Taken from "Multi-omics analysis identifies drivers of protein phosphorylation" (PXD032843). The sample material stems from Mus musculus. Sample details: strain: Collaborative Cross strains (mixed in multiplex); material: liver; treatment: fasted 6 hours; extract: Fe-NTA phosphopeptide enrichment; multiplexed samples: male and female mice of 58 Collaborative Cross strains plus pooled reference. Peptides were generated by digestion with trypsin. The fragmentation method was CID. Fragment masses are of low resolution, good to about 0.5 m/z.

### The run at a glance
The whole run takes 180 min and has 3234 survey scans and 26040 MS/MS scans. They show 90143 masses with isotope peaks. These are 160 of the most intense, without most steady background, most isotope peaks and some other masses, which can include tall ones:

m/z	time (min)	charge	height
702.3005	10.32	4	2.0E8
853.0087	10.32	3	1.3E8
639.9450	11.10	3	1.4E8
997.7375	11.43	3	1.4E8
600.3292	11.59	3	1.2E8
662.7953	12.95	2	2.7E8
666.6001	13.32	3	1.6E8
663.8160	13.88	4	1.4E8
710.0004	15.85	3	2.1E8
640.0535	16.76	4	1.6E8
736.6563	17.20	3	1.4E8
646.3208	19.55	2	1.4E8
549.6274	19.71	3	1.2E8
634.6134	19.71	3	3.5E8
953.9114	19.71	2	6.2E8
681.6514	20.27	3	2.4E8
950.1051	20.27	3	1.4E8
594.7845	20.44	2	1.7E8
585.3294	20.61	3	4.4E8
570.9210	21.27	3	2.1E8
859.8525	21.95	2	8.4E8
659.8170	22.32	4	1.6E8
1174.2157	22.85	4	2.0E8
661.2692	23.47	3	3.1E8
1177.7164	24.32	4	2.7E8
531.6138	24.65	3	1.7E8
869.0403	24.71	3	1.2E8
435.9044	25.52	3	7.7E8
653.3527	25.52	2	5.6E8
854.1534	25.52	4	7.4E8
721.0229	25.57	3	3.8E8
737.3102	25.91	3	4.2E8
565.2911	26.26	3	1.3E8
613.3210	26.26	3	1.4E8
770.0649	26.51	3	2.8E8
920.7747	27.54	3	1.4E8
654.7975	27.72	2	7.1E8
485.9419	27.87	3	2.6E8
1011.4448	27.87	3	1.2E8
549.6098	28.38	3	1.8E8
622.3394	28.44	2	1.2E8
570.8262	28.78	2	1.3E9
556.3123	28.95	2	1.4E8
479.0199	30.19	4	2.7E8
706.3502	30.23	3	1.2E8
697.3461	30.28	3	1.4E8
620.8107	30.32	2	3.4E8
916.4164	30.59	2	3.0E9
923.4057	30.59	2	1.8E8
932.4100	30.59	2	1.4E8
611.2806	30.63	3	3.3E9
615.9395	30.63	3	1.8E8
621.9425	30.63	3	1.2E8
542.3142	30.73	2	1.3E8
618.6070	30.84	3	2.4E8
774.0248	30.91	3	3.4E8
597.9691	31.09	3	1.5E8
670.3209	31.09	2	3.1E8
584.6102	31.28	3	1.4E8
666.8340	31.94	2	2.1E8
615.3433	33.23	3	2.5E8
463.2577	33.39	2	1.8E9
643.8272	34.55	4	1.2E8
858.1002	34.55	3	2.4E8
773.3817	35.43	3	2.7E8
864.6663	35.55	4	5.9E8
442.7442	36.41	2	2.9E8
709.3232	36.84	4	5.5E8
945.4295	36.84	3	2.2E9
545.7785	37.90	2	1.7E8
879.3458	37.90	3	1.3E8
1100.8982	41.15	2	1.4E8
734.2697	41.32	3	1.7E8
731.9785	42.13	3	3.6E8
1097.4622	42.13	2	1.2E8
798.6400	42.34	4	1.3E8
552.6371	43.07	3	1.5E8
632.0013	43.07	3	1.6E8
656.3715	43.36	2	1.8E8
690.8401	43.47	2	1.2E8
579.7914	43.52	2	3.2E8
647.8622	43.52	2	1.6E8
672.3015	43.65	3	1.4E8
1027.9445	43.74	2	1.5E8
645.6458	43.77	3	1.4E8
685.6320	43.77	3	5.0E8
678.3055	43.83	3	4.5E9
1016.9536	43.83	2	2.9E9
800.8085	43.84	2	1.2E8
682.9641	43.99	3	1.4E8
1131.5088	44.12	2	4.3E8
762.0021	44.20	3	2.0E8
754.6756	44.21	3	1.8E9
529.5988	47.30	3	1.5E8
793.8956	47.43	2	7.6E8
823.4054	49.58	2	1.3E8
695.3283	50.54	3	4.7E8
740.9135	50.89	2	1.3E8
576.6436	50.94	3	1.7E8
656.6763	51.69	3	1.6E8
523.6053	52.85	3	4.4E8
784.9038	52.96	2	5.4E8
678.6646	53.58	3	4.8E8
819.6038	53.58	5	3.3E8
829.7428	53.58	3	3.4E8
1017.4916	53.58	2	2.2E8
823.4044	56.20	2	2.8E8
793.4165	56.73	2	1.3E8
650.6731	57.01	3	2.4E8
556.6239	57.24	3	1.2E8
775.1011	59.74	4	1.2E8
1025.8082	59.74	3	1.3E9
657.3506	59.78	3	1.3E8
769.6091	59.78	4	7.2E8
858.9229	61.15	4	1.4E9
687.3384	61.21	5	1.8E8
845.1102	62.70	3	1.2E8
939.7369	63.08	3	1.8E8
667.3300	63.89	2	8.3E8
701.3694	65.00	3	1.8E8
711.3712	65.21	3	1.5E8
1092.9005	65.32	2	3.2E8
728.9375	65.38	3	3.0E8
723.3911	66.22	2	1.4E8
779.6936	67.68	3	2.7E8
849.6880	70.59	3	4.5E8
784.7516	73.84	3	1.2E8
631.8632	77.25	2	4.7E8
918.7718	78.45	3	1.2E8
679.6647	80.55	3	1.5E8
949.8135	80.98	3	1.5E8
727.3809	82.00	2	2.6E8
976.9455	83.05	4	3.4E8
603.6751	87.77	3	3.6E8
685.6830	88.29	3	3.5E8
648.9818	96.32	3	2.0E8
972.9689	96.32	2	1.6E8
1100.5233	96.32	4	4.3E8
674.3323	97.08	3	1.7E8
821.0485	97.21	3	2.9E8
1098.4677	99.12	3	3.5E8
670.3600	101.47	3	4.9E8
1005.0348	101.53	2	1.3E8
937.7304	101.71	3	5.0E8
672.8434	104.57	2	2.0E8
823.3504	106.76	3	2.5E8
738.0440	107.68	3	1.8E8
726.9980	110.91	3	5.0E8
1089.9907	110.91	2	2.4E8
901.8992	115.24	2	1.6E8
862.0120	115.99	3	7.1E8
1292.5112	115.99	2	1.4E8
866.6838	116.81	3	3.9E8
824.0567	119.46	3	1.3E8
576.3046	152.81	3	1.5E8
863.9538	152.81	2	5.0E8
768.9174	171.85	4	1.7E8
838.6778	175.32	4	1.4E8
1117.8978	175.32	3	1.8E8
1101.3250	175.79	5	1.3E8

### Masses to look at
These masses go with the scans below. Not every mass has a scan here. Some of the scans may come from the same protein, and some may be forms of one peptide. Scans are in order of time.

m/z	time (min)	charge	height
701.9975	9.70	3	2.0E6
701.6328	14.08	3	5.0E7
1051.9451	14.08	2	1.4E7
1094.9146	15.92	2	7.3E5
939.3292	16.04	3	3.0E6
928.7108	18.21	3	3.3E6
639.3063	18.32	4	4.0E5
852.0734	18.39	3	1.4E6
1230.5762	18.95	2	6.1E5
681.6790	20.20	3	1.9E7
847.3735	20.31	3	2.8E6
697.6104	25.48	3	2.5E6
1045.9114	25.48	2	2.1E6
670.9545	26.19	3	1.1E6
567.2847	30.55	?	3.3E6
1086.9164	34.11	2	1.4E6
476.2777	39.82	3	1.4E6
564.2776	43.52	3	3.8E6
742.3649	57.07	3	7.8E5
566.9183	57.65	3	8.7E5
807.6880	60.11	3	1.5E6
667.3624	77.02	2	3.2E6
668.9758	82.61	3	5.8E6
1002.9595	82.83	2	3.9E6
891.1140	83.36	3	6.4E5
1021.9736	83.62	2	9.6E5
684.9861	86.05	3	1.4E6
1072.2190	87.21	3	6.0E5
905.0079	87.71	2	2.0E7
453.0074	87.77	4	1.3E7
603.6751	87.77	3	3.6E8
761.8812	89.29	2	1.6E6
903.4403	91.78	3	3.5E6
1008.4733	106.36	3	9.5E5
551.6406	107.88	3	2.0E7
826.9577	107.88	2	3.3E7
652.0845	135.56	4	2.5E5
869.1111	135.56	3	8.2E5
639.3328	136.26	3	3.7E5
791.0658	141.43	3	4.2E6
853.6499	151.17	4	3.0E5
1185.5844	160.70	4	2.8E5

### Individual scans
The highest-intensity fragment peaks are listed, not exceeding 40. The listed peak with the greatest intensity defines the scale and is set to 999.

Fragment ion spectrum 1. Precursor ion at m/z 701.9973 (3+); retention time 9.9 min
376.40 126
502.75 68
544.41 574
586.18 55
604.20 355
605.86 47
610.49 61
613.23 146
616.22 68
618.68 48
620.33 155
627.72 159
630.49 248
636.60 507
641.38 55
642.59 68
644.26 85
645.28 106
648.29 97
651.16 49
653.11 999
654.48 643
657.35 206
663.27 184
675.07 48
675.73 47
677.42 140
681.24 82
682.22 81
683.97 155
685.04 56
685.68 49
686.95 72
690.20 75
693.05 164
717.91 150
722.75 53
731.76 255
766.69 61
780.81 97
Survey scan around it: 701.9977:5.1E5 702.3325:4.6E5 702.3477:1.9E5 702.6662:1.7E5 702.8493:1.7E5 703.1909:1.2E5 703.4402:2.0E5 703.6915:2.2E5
Labelled peaks: 376.40 (y1 +K(tmt)) | 544.41 (y3 +PA) | 681.24 (y4 +H) | 502.75 (y7^2+ +HDA) | 604.20 (b4) | 586.18 (b4-18) | 657.35 (b5-18) | 627.72 (b10-98^2+) | 731.76 (b12-98^2+) | 663.27 (b11-98^2+ or y4-18) | 780.81 (b12^2+ or b13-98^2+)
Leading candidate: (tmt)-GETSAES(ph)EHDAHPAK(tmt) (low); alternatively (tmt)-GETS(ph)AESEHDAHPAK(tmt) (very low); alternatively (tmt)-GET(ph)SAESEHDAHPAK(tmt) (very low)
The peaks do not settle the modification site.

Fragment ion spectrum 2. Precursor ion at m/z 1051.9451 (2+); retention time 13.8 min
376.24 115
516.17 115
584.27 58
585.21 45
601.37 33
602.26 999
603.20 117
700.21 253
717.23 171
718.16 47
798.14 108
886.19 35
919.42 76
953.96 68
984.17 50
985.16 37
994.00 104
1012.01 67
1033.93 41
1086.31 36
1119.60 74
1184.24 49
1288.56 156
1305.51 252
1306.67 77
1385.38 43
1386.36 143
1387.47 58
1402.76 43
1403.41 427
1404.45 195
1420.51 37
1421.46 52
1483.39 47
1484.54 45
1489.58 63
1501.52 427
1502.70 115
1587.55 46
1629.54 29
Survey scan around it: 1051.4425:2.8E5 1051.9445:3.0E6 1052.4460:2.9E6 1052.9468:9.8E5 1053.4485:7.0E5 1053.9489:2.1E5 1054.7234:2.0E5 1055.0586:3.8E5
Labelled peaks: 376.24 (y1 +K(tmt)) | 602.26 (y3 +PE) | 717.23 (y4 +D) | 919.42 (y6 +SD) | 1119.60 (y8 +AE) | 1305.51 (y10 +GE) | 1420.51 (y11 +D) | 1587.55 (y12 +S(ph)) | 516.17 (b3 +(tmt)-GND) | 798.14 (b5 +S(ph)D) | 984.17 (b7 +GE) | 1184.24 (b9 +AE) | 1386.36 (b11 +SD) | 1501.52 (b12 +D) | 584.27 (y3-18) | 1489.58 (y12-98) | 700.21 (b5-98) | 886.19 (b7-98) | 1086.31 (b9-98) | 1403.41 (b12-98) | 1483.39 (b12-18) | 1629.54 (b14-98) | 1288.56 (b11-98 or y10-17) | 603.20 (y3 M+1) | 718.16 (y4 M+1) | 985.16 (b7 M+1) | 1306.67 (y10 M+1) | 1387.47 (b11 M+1) | 1404.45 (b12-98 M+1) | 1502.70 (b12 M+1)
Leading candidate: (tmt)-GNDS(ph)DGEAESDDPEK(tmt) (high)

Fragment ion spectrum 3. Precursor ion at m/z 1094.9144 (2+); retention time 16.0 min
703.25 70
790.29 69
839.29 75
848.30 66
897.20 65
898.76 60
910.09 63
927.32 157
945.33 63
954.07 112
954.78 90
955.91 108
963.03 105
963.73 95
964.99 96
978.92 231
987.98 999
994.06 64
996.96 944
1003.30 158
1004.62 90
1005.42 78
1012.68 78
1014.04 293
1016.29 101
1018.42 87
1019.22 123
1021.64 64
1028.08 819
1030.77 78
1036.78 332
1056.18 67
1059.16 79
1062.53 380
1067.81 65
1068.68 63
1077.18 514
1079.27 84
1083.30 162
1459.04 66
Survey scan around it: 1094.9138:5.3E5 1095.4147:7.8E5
Labelled peaks: 703.25 (b5) | 927.32 (b7 +SH) | 848.30 (b14-98^2+) | 963.73 (b16-98^2+)
Leading candidate: (tmt)-TLSTASHS(ph)SSNS(ph)EDTEM(ox) (very low); alternatively (tmt)-TLSTASHS(ph)SS(ph)NSEDTEM(ox) (very low); alternatively (tmt)-TLSTASHSS(ph)SNS(ph)EDTEM(ox) (very low); alternatively (tmt)-TLSTASHSS(ph)S(ph)NSEDTEM(ox) (very low)
The peaks do not settle the modification site.

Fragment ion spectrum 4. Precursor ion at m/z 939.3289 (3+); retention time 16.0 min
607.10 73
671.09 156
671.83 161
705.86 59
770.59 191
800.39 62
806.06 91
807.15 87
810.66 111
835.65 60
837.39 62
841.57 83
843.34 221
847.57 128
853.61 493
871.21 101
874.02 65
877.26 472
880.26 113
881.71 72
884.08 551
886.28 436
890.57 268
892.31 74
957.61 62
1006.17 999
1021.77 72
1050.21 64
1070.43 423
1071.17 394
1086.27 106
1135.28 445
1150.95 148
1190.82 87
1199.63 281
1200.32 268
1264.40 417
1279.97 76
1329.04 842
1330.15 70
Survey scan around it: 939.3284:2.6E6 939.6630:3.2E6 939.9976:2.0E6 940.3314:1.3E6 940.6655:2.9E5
Labelled peaks: 806.06 (y7) | 1050.21 (y9 +DE) | 884.08 (b11^2+) | 1006.17 (b13^2+ +DE) | 1070.43 (b14^2+ +E) | 1135.28 (b15^2+ +E) | 1199.63 (b16^2+ +E) | 1264.40 (b17^2+ +E) | 705.86 (b9-98^2+) | 770.59 (b10-98^2+) | 892.31 (b12-98^2+) | 1021.77 (b14-98^2+) | 1086.27 (b15-98^2+) | 1190.82 (b16-18^2+ or b16-17^2+)
Leading candidate: (tmt)-QYHES(ph)EEES(ph)EEDEEEEEEAA (medium); alternatively (tmt)-QY(ph)HESEEES(ph)EEDEEEEEEAA (very low)
The peaks do not settle the modification site.

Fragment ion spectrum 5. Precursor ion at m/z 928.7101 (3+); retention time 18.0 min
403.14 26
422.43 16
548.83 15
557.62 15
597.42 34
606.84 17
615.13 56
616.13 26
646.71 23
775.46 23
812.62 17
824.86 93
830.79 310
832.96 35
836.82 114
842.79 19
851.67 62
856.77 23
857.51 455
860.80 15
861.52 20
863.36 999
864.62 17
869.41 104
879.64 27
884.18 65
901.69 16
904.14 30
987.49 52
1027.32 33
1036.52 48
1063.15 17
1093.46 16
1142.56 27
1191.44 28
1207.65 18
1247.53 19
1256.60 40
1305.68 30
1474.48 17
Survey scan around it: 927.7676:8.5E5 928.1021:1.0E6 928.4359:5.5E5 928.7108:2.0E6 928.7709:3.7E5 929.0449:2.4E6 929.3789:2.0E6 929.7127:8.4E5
Labelled peaks: 403.14 (y3 +LDR) | 615.13 (y5 +PD) | 869.41 (y7 +SS(ph)) | 646.71 (b8^2+) | 832.96 (b11^2+ +EEN) | 1305.68 (b20^2+) | 1036.52 (b16-98^2+) | 1142.56 (b18-98^2+) | 1256.60 (b20-98^2+)
Leading candidate: (tmt)-RTEARS(ph)S(ph)DEENGPPSS(ph)PDLDR (low); alternatively (tmt)-RT(ph)EARS(ph)SDEENGPPSS(ph)PDLDR (very low); alternatively (tmt)-RT(ph)EARSS(ph)DEENGPPSS(ph)PDLDR (very low); alternatively (tmt)-RTEARS(ph)S(ph)DEENGPPS(ph)SPDLDR (very low)
The peaks do not settle the modification site.

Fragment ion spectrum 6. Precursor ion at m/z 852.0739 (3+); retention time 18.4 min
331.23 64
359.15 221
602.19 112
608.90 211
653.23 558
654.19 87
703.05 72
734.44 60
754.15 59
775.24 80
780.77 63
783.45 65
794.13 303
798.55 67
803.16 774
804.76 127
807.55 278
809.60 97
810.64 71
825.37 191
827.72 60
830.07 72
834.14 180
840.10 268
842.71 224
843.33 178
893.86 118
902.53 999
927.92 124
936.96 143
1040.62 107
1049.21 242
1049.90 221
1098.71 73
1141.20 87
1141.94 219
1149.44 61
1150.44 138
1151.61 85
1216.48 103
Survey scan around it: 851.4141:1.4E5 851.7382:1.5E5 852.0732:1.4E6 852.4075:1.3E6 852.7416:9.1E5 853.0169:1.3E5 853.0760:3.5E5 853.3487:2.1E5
Labelled peaks: 602.19 (y5) | 1216.48 (y8 +PC(cam)K(tmt)) | 608.90 (y8^2+) | 703.05 (y10^2+ +ST) | 902.53 (y14^2+) | 1049.90 (y16^2+ +QS(ph)) | 1098.71 (y17^2+ +P) | 359.15 (b1 +(tmt)-E) | 1150.44 (b8) | 798.55 (b12^2+) | 936.96 (y15-98^2+) | 653.23 (b4-98) | 927.92 (b13-98^2+) | 1141.94 (b17-98^2+) | 331.23 (a1) | 654.19 (b4-98 M+1) | 1151.61 (b8 M+1)
Leading candidate: (tmt)-EPQS(ph)PSSQSTPC(cam)K(tmt)PTNDR (fairly high); alternatively (tmt)-EPQSPS(ph)SQSTPC(cam)K(tmt)PTNDR (very low)
The peaks do not settle the modification site.

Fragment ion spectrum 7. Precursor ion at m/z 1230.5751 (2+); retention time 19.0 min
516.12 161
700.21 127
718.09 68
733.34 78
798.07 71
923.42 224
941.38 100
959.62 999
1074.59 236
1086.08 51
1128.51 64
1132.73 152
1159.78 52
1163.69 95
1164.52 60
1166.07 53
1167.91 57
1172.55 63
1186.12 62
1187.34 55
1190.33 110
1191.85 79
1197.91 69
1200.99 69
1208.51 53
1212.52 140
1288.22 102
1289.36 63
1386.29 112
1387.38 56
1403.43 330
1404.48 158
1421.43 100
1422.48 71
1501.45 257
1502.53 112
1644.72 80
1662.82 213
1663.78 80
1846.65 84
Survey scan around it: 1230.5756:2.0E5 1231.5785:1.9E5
Against scan 2, the neutral mass is about 357.26 Da heavier. Shared peaks include scan 2's b3, b5, b11 and b12. Moved by the same mass: that scan's y1 to 733.34 (y2 here), y3 to 959.62 (y4 here), y4 to 1074.59 (y5 here), y10 to 1662.82 (y11 here).
Labelled peaks: 733.34 (y2 +K(tmt)K(tmt)) | 959.62 (y4 +PE) | 1074.59 (y5 +D) | 1662.82 (y11) | 516.12 (b3 +(tmt)-GND) | 798.07 (b5 +S(ph)D) | 1386.29 (b11) | 1501.45 (b12 +D) | 941.38 (y4-18) | 1172.55 (y6-17) | 1644.72 (y11-18) | 1846.65 (y13-98) | 700.21 (b5-98) | 1288.22 (b11-98) | 1403.43 (b12-98) | 1289.36 (b11-98 M+1) | 1387.38 (b11 M+1) | 1404.48 (b12-98 M+1) | 1502.53 (b12 M+1) | 1663.78 (y11 M+1)
Leading candidate: (tmt)-GNDS(ph)DGEAESDDPEK(tmt)K(tmt) (medium); alternatively (tmt)-GNDSDGEAES(ph)DDPEK(tmt)K(tmt) (very low)
The peaks do not settle the modification site.

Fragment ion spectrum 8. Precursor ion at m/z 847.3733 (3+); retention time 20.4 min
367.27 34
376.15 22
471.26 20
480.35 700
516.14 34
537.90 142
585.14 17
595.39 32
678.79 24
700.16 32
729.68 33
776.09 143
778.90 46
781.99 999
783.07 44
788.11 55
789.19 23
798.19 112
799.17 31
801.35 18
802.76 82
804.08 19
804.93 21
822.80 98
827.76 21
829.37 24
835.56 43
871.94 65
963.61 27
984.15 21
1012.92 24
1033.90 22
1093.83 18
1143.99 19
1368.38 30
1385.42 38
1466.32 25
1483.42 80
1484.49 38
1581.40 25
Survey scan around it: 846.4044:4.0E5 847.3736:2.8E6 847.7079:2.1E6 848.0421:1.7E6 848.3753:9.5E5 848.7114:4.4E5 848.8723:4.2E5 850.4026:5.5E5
Relative to scan 2, this peptide measures about 437.22 Da heavier. Recurring here: scan 2's b3, b5, b7 and y1.
Labelled peaks: 376.15 (y1 +K(tmt)) | 367.27 (y2^2+ +K(tmt)) | 480.35 (y4^2+ +PE) | 537.90 (y5^2+ +D) | 595.39 (y6^2+ +D) | 678.79 (y7^2+ +S(ph)) | 778.90 (y9^2+ +AE) | 871.94 (y11^2+ +GE) | 1012.92 (y13^2+ +S(ph)D) | 516.14 (b3 +(tmt)-GND) | 798.19 (b5 +S(ph)D) | 984.15 (b7 +GE) | 1466.32 (b11) | 1581.40 (b12 +D) | 729.68 (y9-98^2+) | 822.80 (y11-98^2+) | 585.14 (b4-98) | 700.16 (b5-98) | 1368.38 (b11-98) | 1483.42 (b12-98) | 781.99 (b12-18^2+) | 1033.90 (b15-98^2+) | 799.17 (b5 M+1) | 1484.49 (b12-98 M+1)
Leading candidate: (tmt)-GNDS(ph)DGEAES(ph)DDPEK(tmt)K(tmt) (high)

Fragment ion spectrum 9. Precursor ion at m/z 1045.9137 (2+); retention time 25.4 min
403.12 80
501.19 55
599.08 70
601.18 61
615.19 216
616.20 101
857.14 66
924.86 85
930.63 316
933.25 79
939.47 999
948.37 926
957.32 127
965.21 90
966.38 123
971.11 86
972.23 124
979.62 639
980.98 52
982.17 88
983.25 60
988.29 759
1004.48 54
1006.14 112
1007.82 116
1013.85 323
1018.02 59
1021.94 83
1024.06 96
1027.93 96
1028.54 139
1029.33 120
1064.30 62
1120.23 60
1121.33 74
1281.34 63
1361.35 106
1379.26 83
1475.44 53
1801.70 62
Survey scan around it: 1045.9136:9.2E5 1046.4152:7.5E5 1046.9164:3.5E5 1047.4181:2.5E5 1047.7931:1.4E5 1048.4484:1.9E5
Labelled peaks: 403.12 (y3 +LDR) | 615.19 (y5 +PD) | 966.38 (y8 +PSS(ph)) | 1120.23 (y10 +GP) | 599.08 (b3 +(tmt)-SS(ph)D) | 857.14 (b5 +EE) | 971.11 (b6 +N) | 1028.54 (b7 +G) | 1801.70 (b14) | 965.21 (y9-98) | 501.19 (b3-98) | 1281.34 (a10) | 616.20 (y5 M+1)
Leading candidate: (tmt)-SS(ph)DEENGPPSS(ph)PDLDR (low); alternatively (tmt)-S(ph)SDEENGPPSS(ph)PDLDR (low); alternatively (tmt)-SS(ph)DEENGPPS(ph)SPDLDR (very low); alternatively (tmt)-S(ph)SDEENGPPS(ph)SPDLDR (very low)
The peaks do not settle the modification site.

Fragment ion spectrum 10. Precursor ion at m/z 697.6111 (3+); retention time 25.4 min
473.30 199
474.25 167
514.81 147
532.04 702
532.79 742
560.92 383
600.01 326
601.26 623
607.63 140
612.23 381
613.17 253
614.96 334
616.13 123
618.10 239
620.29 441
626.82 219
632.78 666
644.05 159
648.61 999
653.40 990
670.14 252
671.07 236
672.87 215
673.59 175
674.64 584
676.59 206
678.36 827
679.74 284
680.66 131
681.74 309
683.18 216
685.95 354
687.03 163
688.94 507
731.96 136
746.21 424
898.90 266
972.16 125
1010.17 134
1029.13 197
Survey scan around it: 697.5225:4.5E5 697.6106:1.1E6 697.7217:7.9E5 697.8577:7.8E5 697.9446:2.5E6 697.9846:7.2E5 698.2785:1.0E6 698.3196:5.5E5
Labelled peaks: 532.04 (y9^2+) | 560.92 (y10^2+ +G) | 618.10 (y11^2+ +N) | 612.23 (b9^2+)
Leading candidate: (tmt)-SS(ph)DEENGPPSS(ph)PDLDR (low); alternatively (tmt)-SSDEENGPPS(ph)S(ph)PDLDR (very low); alternatively (tmt)-S(ph)SDEENGPPSS(ph)PDLDR (very low); alternatively (tmt)-SS(ph)DEENGPPS(ph)SPDLDR (very low)
The peaks do not settle the modification site.

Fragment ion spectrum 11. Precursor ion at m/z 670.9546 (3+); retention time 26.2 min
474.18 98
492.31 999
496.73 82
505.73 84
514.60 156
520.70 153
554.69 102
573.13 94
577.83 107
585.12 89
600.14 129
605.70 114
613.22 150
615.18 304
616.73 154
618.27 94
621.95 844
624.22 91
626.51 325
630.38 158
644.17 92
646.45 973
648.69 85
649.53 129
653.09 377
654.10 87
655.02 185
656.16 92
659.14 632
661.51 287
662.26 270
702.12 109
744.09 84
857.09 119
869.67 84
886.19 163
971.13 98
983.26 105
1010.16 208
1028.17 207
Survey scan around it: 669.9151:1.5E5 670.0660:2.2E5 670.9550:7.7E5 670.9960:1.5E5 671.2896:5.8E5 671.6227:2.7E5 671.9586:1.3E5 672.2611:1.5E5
Labelled peaks: 615.18 (y5) | 702.12 (y6 +S) | 886.19 (y8 +PS) | 983.26 (y9 +P) | 492.31 (y9^2+) | 520.70 (y10^2+ +G) | 577.83 (y11^2+ +N) | 857.09 (b5) | 971.13 (b6 +N) | 1028.17 (b7 +G) | 655.02 (b10^2+ +PPS) | 1010.16 (b7-18) | 649.53 (b11-98^2+) | 869.67 (b15-98^2+)
Leading candidate: (tmt)-SS(ph)DEENGPPSSPDLDR (medium); alternatively (tmt)-S(ph)SDEENGPPSSPDLDR (very low)
The peaks do not settle the modification site.

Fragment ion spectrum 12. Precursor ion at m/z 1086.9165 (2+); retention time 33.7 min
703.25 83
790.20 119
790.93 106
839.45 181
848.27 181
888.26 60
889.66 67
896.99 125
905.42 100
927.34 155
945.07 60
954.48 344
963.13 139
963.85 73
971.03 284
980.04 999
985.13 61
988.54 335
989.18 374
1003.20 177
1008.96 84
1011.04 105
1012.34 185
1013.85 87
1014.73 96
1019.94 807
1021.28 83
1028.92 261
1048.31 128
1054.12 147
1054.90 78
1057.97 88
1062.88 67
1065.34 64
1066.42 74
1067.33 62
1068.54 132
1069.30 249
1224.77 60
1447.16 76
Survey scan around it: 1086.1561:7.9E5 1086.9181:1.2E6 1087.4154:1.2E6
Labelled peaks: 703.25 (b5) | 927.34 (b7 +SH) | 1014.73 (b8 +S) | 790.93 (b13-98^2+) | 848.27 (b14-98^2+)
Leading candidate: (tmt)-TLSTASHSS(ph)S(ph)NSEDTEM (very low); alternatively (tmt)-TLSTASHS(ph)S(ph)SNSEDTEM (very low); alternatively (tmt)-TLSTASHSS(ph)SNS(ph)EDTEM (very low); alternatively (tmt)-TLSTASHSSS(ph)NS(ph)EDTEM (very low)
The peaks do not settle the modification site.

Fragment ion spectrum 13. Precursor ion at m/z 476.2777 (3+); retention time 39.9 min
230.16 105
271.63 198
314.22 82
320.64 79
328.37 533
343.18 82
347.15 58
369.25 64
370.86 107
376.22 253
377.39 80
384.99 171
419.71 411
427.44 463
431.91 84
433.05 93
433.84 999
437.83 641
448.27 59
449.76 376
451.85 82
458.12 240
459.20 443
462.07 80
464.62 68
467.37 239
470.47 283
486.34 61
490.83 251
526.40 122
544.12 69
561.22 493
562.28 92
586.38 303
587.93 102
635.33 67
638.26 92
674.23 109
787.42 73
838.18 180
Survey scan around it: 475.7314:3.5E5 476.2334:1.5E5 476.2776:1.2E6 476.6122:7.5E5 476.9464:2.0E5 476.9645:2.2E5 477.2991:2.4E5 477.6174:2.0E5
Labelled peaks: 376.22 (y1 +K(tmt)) | 561.22 (y3 +NA) | 674.23 (y4 +L) | 787.42 (y5 +L) | 320.64 (b3^2+ +(tmt)-RSS(ph)) | 433.84 (b5^2+ +LL) | 490.83 (b6^2+ +N) | 526.40 (b7^2+ +A) | 544.12 (y3-17) | 271.63 (b3-98^2+) | 328.37 (b4-98^2+) | 384.99 (b5-98^2+) | 470.47 (prec-18^3+) | 562.28 (y3 M+1)
Leading candidate: (tmt)-RSS(ph)LLNAK(tmt) (medium); alternatively (tmt)-RS(ph)SLLNAK(tmt) (very low)
The peaks do not settle the modification site.

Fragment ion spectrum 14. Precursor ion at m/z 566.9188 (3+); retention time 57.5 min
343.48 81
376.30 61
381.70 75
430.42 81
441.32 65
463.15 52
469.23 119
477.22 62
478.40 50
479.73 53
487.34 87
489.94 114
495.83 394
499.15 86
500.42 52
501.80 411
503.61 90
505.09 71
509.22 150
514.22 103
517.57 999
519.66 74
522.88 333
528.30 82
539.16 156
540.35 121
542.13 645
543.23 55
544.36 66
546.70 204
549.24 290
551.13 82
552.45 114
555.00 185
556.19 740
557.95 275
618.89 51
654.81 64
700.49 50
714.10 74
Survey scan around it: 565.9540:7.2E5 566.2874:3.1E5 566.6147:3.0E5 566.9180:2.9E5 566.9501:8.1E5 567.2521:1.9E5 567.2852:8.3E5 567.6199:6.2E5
Labelled peaks: 463.15 (y3 +YS(ph)N) | 539.16 (b8^2+) | 618.89 (b9^2+ +C(cam)) | 700.49 (b10^2+ +Y)
Leading candidate: (tmt)-LPQPPEGQC(cam)YS(ph)N (low); alternatively (tmt)-LPQPPEGQC(cam)Y(ph)SN (very low)
The peaks do not settle the modification site.

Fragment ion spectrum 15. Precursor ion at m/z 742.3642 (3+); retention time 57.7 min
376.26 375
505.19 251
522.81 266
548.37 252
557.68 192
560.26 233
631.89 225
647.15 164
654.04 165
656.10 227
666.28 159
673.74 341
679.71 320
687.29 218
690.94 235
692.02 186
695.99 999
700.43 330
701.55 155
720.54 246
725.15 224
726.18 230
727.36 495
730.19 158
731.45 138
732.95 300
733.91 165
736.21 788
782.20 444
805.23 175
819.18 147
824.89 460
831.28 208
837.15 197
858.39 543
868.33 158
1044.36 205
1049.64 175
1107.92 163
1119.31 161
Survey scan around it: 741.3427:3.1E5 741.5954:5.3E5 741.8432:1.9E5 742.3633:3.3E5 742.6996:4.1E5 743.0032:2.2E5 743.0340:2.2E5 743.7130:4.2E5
Labelled peaks: 805.23 (y6) | 687.29 (y11^2+) | 858.39 (b12^2+) | 560.26 (y9^2+ or y10-98^2+)
Leading candidate: (tmt)-M(ox)EGEC(cam)RVLSIQS(ph)HVVR (very low); alternatively (tmt)-M(ox)EGEC(cam)RVLS(ph)IQSHVVR (very low)
The peaks do not settle the modification site.

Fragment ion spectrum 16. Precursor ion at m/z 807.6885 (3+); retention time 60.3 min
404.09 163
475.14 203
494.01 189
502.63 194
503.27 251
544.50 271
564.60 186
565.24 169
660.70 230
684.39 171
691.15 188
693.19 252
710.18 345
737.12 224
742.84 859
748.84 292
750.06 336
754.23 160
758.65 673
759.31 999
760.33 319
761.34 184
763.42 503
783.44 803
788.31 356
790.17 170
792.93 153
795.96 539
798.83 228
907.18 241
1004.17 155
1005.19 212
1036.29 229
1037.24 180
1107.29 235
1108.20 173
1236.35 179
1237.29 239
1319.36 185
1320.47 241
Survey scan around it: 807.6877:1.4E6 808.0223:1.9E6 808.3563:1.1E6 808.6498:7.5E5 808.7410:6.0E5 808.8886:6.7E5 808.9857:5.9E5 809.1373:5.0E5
Labelled peaks: 404.09 (y3 +TQR) | 691.15 (y6 +SEA) | 1004.17 (y9 +PTD) | 502.63 (y9^2+) | 693.19 (y12^2+ +AET(ph)) | 1036.29 (b6) | 1107.29 (b7 +A) | 1236.35 (b8 +E) | 1319.36 (b9-98) | 759.31 (b11-98^2+) | 475.14 (y4 or a2) | 748.84 (b10-18^2+ or y13-18^2+) | 907.18 (y8 or b5) | 1037.24 (b6 M+1) | 1108.20 (b7 M+1)
Leading candidate: (tmt)-IC(cam)EQFEAET(ph)PTDSEATQR (fairly high)

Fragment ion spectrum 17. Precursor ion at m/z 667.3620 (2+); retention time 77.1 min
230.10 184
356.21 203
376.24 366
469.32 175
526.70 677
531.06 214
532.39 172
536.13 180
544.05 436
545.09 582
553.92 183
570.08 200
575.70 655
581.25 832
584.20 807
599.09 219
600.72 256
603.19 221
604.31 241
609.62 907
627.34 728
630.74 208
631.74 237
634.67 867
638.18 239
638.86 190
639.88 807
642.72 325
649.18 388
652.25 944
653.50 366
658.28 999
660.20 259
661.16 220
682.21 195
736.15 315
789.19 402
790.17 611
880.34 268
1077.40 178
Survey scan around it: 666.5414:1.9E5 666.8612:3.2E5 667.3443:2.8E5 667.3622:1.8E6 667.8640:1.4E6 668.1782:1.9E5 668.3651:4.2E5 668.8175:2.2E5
Labelled peaks: 376.24 (y1 +K(tmt)) | 652.25 (y3 +YL) | 880.34 (y5 +LD) | 682.21 (b4) | 356.21 (b2-98) | 469.32 (b3-98) | 584.20 (b4-98) | 658.28 (prec-18^2+)
Leading candidate: (tmt)-GS(ph)LDYLK(tmt) (high)

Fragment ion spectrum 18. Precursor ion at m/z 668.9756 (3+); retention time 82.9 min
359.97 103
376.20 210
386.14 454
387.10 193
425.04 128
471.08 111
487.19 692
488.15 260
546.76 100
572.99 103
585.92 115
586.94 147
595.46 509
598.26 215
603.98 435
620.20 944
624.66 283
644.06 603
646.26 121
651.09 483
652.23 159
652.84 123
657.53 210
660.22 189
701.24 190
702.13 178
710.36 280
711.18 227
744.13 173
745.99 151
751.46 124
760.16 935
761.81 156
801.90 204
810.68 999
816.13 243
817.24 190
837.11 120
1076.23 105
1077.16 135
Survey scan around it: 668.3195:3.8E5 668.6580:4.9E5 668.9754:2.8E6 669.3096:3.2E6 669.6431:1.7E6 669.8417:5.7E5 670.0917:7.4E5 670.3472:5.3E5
Labelled peaks: 386.14 (y3 +PNR) | 487.19 (y4 +T) | 701.24 (y6 +DV) | 586.94 (y10^2+) | 1076.23 (b7) | 595.46 (b8^2+ +L) | 652.84 (b9^2+ +D) | 710.36 (b10^2+ +D) | 760.16 (b11^2+ +V) | 810.68 (b12^2+ +T) | 603.98 (b9-98^2+) | 761.81 (b12-98^2+) | 488.15 (y4 M+1)
Leading candidate: (tmt)-TSSFT(ph)DQLDDVTPNR (low); alternatively (tmt)-TSS(ph)FTDQLDDVTPNR (very low); alternatively (tmt)-TS(ph)SFTDQLDDVTPNR (very low); alternatively (tmt)-T(ph)SSFTDQLDDVTPNR (very low)
The peaks do not settle the modification site.

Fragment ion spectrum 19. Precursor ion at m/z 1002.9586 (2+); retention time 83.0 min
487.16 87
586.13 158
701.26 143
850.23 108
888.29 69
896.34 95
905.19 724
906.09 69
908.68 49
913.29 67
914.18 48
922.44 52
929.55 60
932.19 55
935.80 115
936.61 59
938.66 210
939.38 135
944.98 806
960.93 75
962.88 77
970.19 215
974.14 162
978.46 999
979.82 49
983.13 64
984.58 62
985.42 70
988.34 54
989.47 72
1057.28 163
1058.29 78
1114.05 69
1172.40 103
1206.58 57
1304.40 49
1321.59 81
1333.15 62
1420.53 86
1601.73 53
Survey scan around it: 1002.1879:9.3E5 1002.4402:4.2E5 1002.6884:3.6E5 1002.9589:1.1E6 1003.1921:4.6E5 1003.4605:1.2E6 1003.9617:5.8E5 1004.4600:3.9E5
Labelled peaks: 586.13 (y5) | 701.26 (y6 +D) | 1057.28 (y9 +QLD) | 1172.40 (y10 +D) | 1304.40 (b9) | 850.23 (b6-98) | 978.46 (b7-98) | 1206.58 (b9-98) | 1321.59 (b10-98) | 487.16 (y4 or b3-98) | 1420.53 (y12 or b11-98)
Leading candidate: (tmt)-TSS(ph)FTDQLDDVTPNR (very low); alternatively (tmt)-TS(ph)SFTDQLDDVTPNR (very low); alternatively (tmt)-TSSFT(ph)DQLDDVTPNR (very low); alternatively (tmt)-T(ph)SSFTDQLDDVTPNR (very low)
The peaks do not settle the modification site.

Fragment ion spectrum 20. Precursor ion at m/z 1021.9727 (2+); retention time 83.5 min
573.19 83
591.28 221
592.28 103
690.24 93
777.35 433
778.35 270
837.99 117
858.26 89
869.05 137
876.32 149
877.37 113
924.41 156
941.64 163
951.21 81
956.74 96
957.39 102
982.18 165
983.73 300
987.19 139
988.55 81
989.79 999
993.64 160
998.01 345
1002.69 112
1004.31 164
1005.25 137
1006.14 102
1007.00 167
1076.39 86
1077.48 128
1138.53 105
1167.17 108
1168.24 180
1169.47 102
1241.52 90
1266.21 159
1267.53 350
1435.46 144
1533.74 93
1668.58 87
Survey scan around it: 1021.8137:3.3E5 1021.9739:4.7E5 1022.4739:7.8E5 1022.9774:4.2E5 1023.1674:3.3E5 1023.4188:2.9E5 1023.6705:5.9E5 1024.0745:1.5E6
Labelled peaks: 591.28 (y3 +NTK(tmt)) | 690.24 (y4 +V) | 777.35 (y5 +S) | 876.32 (y6 +V) | 1076.39 (y8 +AE) | 837.99 (b7) | 1167.17 (b10 +EAE) | 1266.21 (b11 +V) | 573.19 (y3-18) | 858.26 (y6-18) | 869.05 (b8-98) | 1168.24 (b11-98) | 592.28 (y3 M+1) | 778.35 (y5 M+1)
Leading candidate: (ac)-ALS(ph)EDEAEAEVSVNTK(tmt) (fairly high)

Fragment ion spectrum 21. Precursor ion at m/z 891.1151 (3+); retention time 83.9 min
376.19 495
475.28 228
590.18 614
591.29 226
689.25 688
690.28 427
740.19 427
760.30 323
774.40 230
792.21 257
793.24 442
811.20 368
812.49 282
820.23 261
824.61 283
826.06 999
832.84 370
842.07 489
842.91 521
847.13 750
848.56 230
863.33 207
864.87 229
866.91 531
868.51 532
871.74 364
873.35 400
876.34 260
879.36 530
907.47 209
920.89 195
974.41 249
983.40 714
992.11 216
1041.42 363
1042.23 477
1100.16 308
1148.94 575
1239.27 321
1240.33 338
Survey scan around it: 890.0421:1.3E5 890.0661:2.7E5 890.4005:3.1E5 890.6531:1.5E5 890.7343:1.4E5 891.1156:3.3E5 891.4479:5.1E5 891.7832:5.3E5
Labelled peaks: 376.19 (y1 +K(tmt)) | 475.28 (y2 +V) | 590.18 (y3 +D) | 689.25 (y4 +V) | 760.30 (y5 +A) | 847.13 (y6 +S) | 1239.27 (b9) | 740.19 (b12^2+ +PAA) | 992.11 (b18^2+) | 1041.42 (b19^2+ +V) | 1148.94 (b21^2+ +DV) | 811.20 (b6-98) | 868.51 (b15-18^2+) | 907.47 (b17-98^2+) | 774.40 (y14^2+ or b13-18^2+) | 824.61 (y15^2+ or b14-18^2+) | 591.29 (y3 M+1)
Leading candidate: (tmt)-VNDAS(ph)INTDPAASTSASAVDVK(tmt) (very low); alternatively (tmt)-VNDASINTDPAASTS(ph)ASAVDVK(tmt) (very low); alternatively (tmt)-VNDASINT(ph)DPAASTSASAVDVK(tmt) (very low); alternatively (tmt)-VNDASINTDPAAS(ph)TSASAVDVK(tmt) (very low)
The peaks do not settle the modification site.

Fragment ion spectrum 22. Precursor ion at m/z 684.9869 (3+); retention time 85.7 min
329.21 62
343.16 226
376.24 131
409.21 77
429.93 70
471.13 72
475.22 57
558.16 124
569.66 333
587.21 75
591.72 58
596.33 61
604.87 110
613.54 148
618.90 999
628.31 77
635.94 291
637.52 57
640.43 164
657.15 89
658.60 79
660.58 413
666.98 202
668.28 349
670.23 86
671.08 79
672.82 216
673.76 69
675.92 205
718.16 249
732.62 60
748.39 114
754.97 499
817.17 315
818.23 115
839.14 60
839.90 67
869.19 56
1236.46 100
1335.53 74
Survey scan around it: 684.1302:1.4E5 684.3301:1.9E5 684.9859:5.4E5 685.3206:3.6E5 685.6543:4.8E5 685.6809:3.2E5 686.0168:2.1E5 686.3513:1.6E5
Labelled peaks: 343.16 (y3 +PAR) | 471.13 (y4 +Q) | 558.16 (y5 +S) | 718.16 (y6 +C(cam)) | 817.17 (y7 +V) | 409.21 (y7^2+) | 637.52 (y11^2+) | 329.21 (b1 +(tmt)-V) | 1236.46 (b8) | 618.90 (b8^2+) | 1335.53 (b9 +V) | 668.28 (b9^2+) | 748.39 (b10^2+ +C(cam)) | 569.66 (b7^2+ or b8-98^2+) | 818.23 (y7 M+1)
Leading candidate: (tmt)-VPS(ph)WEDNVVC(cam)SQPAR (high)

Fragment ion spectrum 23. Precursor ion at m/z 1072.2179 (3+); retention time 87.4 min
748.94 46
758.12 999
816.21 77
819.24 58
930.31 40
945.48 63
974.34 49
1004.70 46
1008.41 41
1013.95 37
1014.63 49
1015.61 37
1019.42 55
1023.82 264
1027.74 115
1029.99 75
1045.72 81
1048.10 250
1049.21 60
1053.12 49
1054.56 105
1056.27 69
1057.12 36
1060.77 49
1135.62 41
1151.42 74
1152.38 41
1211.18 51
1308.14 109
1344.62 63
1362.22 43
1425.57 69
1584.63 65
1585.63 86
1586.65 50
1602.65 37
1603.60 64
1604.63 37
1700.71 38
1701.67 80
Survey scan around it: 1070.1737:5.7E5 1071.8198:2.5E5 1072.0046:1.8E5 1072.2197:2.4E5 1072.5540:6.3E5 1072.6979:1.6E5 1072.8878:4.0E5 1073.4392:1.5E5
Labelled peaks: 945.48 (y6) | 758.12 (y9^2+ +PK(tmt)D) | 1585.63 (b13) | 1700.71 (b14 +D) | 1135.62 (b17^2+ +PK(tmt)D) | 1602.65 (b14-98) | 1586.65 (b13 M+1)
Leading candidate: (tmt)-SGS(ph)ALLQSQSSTEDPK(tmt)DEPTELK(tmt) (very low); alternatively (tmt)-S(ph)GSALLQSQSSTEDPK(tmt)DEPTELK(tmt) (very low); alternatively (tmt)-SGSALLQSQSS(ph)TEDPK(tmt)DEPTELK(tmt) (very low); alternatively (tmt)-SGSALLQSQS(ph)STEDPK(tmt)DEPTELK(tmt) (very low)
The peaks do not settle the modification site.

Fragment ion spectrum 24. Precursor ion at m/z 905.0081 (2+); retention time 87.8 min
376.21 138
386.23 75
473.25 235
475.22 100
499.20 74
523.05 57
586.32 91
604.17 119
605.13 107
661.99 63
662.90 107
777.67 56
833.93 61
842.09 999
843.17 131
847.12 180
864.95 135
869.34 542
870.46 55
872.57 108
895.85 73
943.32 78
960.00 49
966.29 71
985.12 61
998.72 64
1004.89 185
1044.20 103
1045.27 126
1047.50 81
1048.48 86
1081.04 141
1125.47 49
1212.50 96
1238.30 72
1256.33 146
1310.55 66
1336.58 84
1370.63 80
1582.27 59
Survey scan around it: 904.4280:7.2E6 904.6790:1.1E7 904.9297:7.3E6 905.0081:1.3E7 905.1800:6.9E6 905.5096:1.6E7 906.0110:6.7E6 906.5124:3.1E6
Labelled peaks: 376.21 (y1 +K(tmt)) | 473.25 (y2 +P) | 586.32 (y3 +I) | 869.34 (y6 +PGE) | 1310.55 (y9 +PYT(ph)) | 386.23 (b1 +(tmt)-R) | 499.20 (b2 +I) | 1336.58 (b9) | 1212.50 (y9-98) | 1125.47 (b8-98) | 895.85 (prec-18^2+) | 870.46 (y6 M+1)
Leading candidate: (tmt)-RIPYT(ph)PGEIPK(tmt) (high)

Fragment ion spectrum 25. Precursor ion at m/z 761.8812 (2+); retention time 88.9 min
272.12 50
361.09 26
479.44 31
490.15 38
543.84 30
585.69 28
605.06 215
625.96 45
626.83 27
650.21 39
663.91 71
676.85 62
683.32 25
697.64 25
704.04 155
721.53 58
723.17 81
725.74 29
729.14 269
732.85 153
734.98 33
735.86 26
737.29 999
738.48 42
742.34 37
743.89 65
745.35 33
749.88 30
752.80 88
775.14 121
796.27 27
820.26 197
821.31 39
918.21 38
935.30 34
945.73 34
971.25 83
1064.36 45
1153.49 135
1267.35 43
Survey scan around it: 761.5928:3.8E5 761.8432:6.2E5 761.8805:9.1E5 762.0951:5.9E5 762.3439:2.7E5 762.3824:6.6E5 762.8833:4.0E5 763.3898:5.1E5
Labelled peaks: 272.12 (y2 +PR) | 918.21 (y8) | 361.09 (b1 +(tmt)-M) | 490.15 (b2 +E) | 605.06 (b3 +D) | 704.04 (b4 +V) | 775.14 (b5 +A) | 971.25 (b7 +PV) | 650.21 (y6-98) | 820.26 (y8-98) | 935.30 (y9-98) | 1064.36 (y10-98) | 1153.49 (b9-98) | 752.80 (prec-18^2+) | 821.31 (y8-98 M+1)
Leading candidate: (tmt)-MEDVAPVLS(ph)PR (high)

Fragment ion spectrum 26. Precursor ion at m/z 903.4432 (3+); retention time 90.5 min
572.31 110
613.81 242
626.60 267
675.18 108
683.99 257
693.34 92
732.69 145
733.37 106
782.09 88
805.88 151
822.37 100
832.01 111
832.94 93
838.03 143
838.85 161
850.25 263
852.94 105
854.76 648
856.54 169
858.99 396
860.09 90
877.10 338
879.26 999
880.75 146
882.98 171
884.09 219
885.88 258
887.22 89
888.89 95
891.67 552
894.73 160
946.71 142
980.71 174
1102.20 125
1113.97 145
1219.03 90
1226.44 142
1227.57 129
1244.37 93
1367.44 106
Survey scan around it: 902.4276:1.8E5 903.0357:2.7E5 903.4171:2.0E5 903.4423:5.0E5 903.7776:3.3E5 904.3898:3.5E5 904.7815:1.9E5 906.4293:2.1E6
Labelled peaks: 822.37 (y7) | 1367.44 (y12) | 732.69 (y13^2+ +P) | 832.01 (b14^2+) | 572.31 (y10^2+ or b9^2+) | 1219.03 (b21^2+ or b22-98^2+)
Leading candidate: (tmt)-VLGLQAC(cam)ATTPGS(ph)PSHFSQTSPR (medium); alternatively (tmt)-VLGLQAC(cam)ATTPGSPS(ph)HFSQTSPR (very low)
The peaks do not settle the modification site.

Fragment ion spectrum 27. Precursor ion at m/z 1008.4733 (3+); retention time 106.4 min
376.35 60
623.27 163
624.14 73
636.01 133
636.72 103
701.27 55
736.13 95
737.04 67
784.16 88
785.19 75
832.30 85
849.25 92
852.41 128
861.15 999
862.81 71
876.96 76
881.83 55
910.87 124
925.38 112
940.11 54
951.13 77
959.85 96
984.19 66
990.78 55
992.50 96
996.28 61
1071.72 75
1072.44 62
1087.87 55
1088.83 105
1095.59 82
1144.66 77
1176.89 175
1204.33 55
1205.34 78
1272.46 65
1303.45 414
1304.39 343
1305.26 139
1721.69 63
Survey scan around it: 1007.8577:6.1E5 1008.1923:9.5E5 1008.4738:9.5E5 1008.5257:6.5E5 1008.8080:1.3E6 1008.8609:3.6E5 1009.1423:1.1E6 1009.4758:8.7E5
Labelled peaks: 376.35 (y1 +K(tmt)) | 623.27 (y3 +C(cam)S) | 736.13 (y4 +L) | 849.25 (y5 +L) | 861.15 (y13^2+) | 1071.72 (y17^2+) | 701.27 (b4) | 1204.33 (b8) | 1303.45 (b9 +V) | 959.85 (b15^2+) | 1087.87 (b17^2+ +QE) | 1144.66 (b18^2+ +L) | 832.30 (y5-17) | 784.16 (b5-98) | 1205.34 (b9-98) | 881.83 (b14-98^2+) | 1095.59 (b18-98^2+) | 910.87 (y14^2+ or b15-98^2+) | 624.14 (y3 M+1) | 1304.39 (b9 M+1)
Leading candidate: (tmt)-QLDDT(ph)PPQVPDDDDGQELLC(cam)SK(tmt) (fairly high)

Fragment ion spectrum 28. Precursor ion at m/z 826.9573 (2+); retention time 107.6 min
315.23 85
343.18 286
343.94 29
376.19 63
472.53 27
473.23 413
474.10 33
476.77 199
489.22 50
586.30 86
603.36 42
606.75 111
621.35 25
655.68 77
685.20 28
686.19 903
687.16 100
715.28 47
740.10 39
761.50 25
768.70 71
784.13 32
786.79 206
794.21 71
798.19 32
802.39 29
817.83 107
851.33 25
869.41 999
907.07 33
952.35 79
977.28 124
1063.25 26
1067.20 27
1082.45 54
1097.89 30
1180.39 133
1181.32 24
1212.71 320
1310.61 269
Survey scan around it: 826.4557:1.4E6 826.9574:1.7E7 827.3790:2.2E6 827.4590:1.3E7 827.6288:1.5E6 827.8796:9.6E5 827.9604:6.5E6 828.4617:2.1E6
Against scan 24, this peptide measures about 156.10 Da lighter. Shared peaks include scan 24's y1, y2, y3, y6 and y9. Moved by the same mass: scan 24's b2 to 343.18 (b1 here), b9 to 1180.39 (b8 here).
Labelled peaks: 376.19 (y1 +K(tmt)) | 473.23 (y2 +P) | 586.30 (y3 +I) | 715.28 (y4 +E) | 869.41 (y6 +PG) | 1310.61 (y9 +PYT(ph)) | 655.68 (y9^2+) | 343.18 (b1 +(tmt)-I) | 603.36 (b3 +PY) | 1180.39 (b8) | 851.33 (y6-18) | 952.35 (y7-98) | 476.77 (y7-98^2+) | 1212.71 (y9-98) | 606.75 (y9-98^2+) | 686.19 (b4-98) | 1082.45 (b8-98) | 315.23 (a1) | 817.83 (prec-18^2+) | 474.10 (y2 M+1) | 687.16 (b4-98 M+1) | 1181.32 (b8 M+1)
Leading candidate: (tmt)-IPYT(ph)PGEIPK(tmt) (high)

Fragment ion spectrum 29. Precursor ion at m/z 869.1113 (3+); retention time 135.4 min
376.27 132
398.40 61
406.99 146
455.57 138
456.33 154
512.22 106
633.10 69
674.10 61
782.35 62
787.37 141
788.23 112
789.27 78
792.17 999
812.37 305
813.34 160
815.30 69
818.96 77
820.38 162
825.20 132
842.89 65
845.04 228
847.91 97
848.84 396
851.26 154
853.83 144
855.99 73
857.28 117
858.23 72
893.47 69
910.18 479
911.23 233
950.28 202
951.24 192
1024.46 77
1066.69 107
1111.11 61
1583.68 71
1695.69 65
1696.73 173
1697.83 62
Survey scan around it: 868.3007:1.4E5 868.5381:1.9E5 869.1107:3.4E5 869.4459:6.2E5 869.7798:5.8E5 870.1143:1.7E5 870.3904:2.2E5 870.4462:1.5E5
Labelled peaks: 376.27 (y1 +K(tmt)) | 455.57 (y6^2+) | 512.22 (y7^2+ +L) | 674.10 (b4) | 787.37 (b5 +L) | 950.28 (b6 +Y) | 792.17 (b11^2+) | 1695.69 (b12 +L) | 848.84 (b12^2+) | 812.37 (y6-98) | 893.47 (y6-17) | 1066.69 (b17-98^2+) | 406.99 (y6-98^2+ or y5^2+) | 910.18 (y6 or y13^2+)
Leading candidate: (tmt)-FSPLLYC(cam)QSQELPNGS(ph)VK(tmt) (fairly high)

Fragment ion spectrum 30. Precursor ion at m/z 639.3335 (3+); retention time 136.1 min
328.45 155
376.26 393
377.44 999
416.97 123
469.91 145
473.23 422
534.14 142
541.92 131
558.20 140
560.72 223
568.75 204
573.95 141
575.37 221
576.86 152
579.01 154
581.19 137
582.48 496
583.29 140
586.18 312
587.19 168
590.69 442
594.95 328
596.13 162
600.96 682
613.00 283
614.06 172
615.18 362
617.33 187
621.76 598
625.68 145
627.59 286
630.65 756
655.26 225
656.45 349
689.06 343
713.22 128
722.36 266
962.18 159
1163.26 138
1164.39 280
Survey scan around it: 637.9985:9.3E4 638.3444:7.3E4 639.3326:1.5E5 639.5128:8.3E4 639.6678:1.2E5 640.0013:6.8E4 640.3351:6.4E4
Labelled peaks: 376.26 (y1 +K(tmt)) | 656.45 (y3 +S(ph)L) | 377.44 (y4^2+ +P) | 416.97 (b5^2+) | 582.48 (b8^2+ +EDS) | 630.65 (b9^2+ +P) | 621.76 (b9-18^2+) | 722.36 (b11-98^2+)
Leading candidate: (tmt)-DLNFLEDSPS(ph)LK(tmt) (fairly high)

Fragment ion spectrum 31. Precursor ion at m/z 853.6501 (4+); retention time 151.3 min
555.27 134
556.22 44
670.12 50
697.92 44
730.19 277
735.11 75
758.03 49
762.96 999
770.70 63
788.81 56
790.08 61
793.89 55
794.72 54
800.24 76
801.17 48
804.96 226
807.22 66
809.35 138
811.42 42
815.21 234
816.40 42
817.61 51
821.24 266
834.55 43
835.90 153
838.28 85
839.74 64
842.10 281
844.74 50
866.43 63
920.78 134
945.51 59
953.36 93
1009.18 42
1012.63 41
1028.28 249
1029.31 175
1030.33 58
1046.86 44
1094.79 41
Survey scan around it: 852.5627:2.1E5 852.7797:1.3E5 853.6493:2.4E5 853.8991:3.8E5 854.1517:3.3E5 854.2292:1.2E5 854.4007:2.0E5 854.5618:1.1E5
Labelled peaks: 555.27 (y5) | 807.22 (y7 +HD) | 945.51 (b6) | 953.36 (b22^3+) | 821.24 (b12^2+ or b13-98^2+) | 556.22 (y5 M+1)
Leading candidate: (tmt)-SC(cam)EEPLTPPPHS(ph)PTS(ph)MLQLIHDPVSPR (very low); alternatively (tmt)-SC(cam)EEPLT(ph)PPPHS(ph)PTSMLQLIHDPVSPR (very low); alternatively (tmt)-SC(cam)EEPLT(ph)PPPHSPTS(ph)MLQLIHDPVSPR (very low); alternatively (tmt)-SC(cam)EEPLTPPPHS(ph)PT(ph)SMLQLIHDPVSPR (very low)
The peaks do not settle the modification site.

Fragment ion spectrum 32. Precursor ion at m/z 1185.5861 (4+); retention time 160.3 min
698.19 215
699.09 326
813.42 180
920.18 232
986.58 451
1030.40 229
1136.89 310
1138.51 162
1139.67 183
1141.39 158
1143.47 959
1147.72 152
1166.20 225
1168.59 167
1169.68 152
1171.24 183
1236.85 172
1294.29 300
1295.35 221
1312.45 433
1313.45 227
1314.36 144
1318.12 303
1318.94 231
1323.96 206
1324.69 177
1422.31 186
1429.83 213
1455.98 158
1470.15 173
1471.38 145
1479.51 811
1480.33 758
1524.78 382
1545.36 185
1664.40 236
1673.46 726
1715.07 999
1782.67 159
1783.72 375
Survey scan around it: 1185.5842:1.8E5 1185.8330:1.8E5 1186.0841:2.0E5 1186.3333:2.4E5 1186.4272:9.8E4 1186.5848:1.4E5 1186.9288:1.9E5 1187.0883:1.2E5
Labelled peaks: 813.42 (y5) | 1236.85 (y20^2+) | 1323.96 (y22^2+ +SS) | 1479.51 (y25^2+ +PTL) | 986.58 (y25^3+) | 1030.40 (y26^3+ +M) | 1143.47 (y29^3+ +PIE) | 1324.69 (y34^3+) | 1312.45 (b10) | 1782.67 (b14) | 1313.45 (b10 M+1)
Leading candidate: (tmt)-SSS(ph)PTNSLTQPIEMPTLSSS(ph)PTEERPTVGPGQQDNPLLK(tmt) (very low); alternatively (tmt)-SS(ph)SPTNSLTQPIEMPTLSSS(ph)PTEERPTVGPGQQDNPLLK(tmt) (very low); alternatively (tmt)-SSS(ph)PTNSLTQPIEMPTLSS(ph)SPTEERPTVGPGQQDNPLLK(tmt) (very low)
The peaks do not settle the modification site.

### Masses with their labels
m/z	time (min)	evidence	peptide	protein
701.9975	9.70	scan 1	(tmt)-GETSAES(ph)EHDAHPAK(tmt) (site uncertain)	Pdzk1
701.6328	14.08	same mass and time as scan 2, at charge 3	(tmt)-GNDS(ph)DGEAESDDPEK(tmt)	Vps4b
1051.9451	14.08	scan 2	(tmt)-GNDS(ph)DGEAESDDPEK(tmt)	Vps4b
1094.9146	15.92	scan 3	(tmt)-TLSTASHS(ph)SSNS(ph)EDTEM(ox) (only a guess)	Pdzk1, if the peptide is right
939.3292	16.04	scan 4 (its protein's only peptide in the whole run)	(tmt)-QYHES(ph)EEES(ph)EEDEEEEEEAA (site uncertain)	Eif1ad (rests on one peptide)
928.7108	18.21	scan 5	(tmt)-RTEARS(ph)S(ph)DEENGPPSS(ph)PDLDR (only a guess)	Akt1s1, if the peptide is right
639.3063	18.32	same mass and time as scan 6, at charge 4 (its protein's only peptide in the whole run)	(tmt)-EPQS(ph)PSSQSTPC(cam)K(tmt)PTNDR (site uncertain)	Afg2a (rests on one peptide)
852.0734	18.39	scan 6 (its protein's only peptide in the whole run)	(tmt)-EPQS(ph)PSSQSTPC(cam)K(tmt)PTNDR (site uncertain)	Afg2a (rests on one peptide)
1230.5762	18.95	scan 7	(tmt)-GNDS(ph)DGEAESDDPEK(tmt)K(tmt) (site uncertain)	Vps4b
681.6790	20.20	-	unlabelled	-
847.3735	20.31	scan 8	(tmt)-GNDS(ph)DGEAES(ph)DDPEK(tmt)K(tmt)	Vps4b
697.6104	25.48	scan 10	(tmt)-SS(ph)DEENGPPSS(ph)PDLDR (site uncertain)	Akt1s1
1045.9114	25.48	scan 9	(tmt)-SS(ph)DEENGPPSS(ph)PDLDR (site uncertain)	Akt1s1
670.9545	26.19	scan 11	(tmt)-SS(ph)DEENGPPSSPDLDR (site uncertain)	Akt1s1
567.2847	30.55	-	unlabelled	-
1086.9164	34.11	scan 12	(tmt)-TLSTASHSS(ph)S(ph)NSEDTEM (only a guess)	Pdzk1, if the peptide is right
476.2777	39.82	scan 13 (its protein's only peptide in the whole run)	(tmt)-RSS(ph)LLNAK(tmt) (site uncertain)	Rapgef6 (rests on one peptide)
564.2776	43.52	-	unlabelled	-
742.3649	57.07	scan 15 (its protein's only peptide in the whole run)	(tmt)-M(ox)EGEC(cam)RVLSIQS(ph)HVVR (only a guess)	Pdxk, if the peptide is right (rests on one peptide)
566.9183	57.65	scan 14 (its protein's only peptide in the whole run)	(tmt)-LPQPPEGQC(cam)YS(ph)N (uncertain)	Ube2v1, if the peptide is right (rests on one peptide)
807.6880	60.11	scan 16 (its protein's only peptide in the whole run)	(tmt)-IC(cam)EQFEAET(ph)PTDSEATQR	Pex19 (rests on one peptide)
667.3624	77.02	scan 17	(tmt)-GS(ph)LDYLK(tmt)	Luzp1
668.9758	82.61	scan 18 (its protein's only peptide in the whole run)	(tmt)-TSSFT(ph)DQLDDVTPNR (site uncertain)	Golga4 (rests on one peptide)
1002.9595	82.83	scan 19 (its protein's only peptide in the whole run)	(tmt)-TSS(ph)FTDQLDDVTPNR (site uncertain)	Golga4 (rests on one peptide)
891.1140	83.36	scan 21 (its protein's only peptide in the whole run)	(tmt)-VNDAS(ph)INTDPAASTSASAVDVK(tmt) (only a guess)	Tax1bp1, if the peptide is right (rests on one peptide)
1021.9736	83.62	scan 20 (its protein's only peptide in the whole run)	(ac)-ALS(ph)EDEAEAEVSVNTK(tmt)	Cep68 (rests on one peptide)
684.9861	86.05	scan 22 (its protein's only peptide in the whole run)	(tmt)-VPS(ph)WEDNVVC(cam)SQPAR	Tax1bp1 (rests on one peptide)
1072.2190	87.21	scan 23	(tmt)-SGS(ph)ALLQSQSSTEDPK(tmt)DEPTELK(tmt) (site uncertain)	Rnf20
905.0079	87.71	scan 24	(tmt)-RIPYT(ph)PGEIPK(tmt)	Ugdh
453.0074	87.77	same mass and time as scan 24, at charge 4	(tmt)-RIPYT(ph)PGEIPK(tmt)	Ugdh
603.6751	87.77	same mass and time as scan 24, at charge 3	(tmt)-RIPYT(ph)PGEIPK(tmt)	Ugdh
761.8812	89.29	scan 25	(tmt)-MEDVAPVLS(ph)PR	Zkscan3
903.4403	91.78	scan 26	(tmt)-VLGLQAC(cam)ATTPGS(ph)PSHFSQTSPR (uncertain)	Gtf3c2, if the peptide is right
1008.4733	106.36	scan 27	(tmt)-QLDDT(ph)PPQVPDDDDGQELLC(cam)SK(tmt)	Zkscan3
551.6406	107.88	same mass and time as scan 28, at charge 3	(tmt)-IPYT(ph)PGEIPK(tmt)	Ugdh
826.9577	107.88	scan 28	(tmt)-IPYT(ph)PGEIPK(tmt)	Ugdh
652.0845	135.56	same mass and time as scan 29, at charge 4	(tmt)-FSPLLYC(cam)QSQELPNGS(ph)VK(tmt)	Pdzk1
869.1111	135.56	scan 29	(tmt)-FSPLLYC(cam)QSQELPNGS(ph)VK(tmt)	Pdzk1
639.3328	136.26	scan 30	(tmt)-DLNFLEDSPS(ph)LK(tmt)	Sik2
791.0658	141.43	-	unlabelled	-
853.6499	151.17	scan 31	(tmt)-SC(cam)EEPLTPPPHS(ph)PTS(ph)MLQLIHDPVSPR (only a guess)	Kdm2a, if the peptide is right
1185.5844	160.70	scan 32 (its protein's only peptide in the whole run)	(tmt)-SSS(ph)PTNSLTQPIEMPTLSSS(ph)PTEERPTVGPGQQDNPLLK(tmt) (only a guess)	Kdm3b, if the peptide is right (rests on one peptide)

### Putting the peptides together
- Scans 1 and 29: 2 peptides of Na(+)/H(+) exchange regulatory cofactor NHE-RF3 (Pdzk1, Q9JIL4). These scans cover residues 333-350 and 486-500 of its 519 residues. Scans 3 and 12 may belong here too.
- Scans 2, 7 and 8: 2 peptides of Vacuolar protein sorting-associated protein 4B (Vps4b, P46467). These scans cover residues 99-114 of its 444 residues.
- Scans 24 and 28: 2 peptides of UDP-glucose 6-dehydrogenase (Ugdh, O70475). These scans cover residues 470-480 of its 493 residues.
- Scans 25 and 27: 2 peptides of Zinc finger protein with KRAB and SCAN domains 3 (Zkscan3, Q91VW9). These scans cover residues 132-153 and 215-225 of its 553 residues.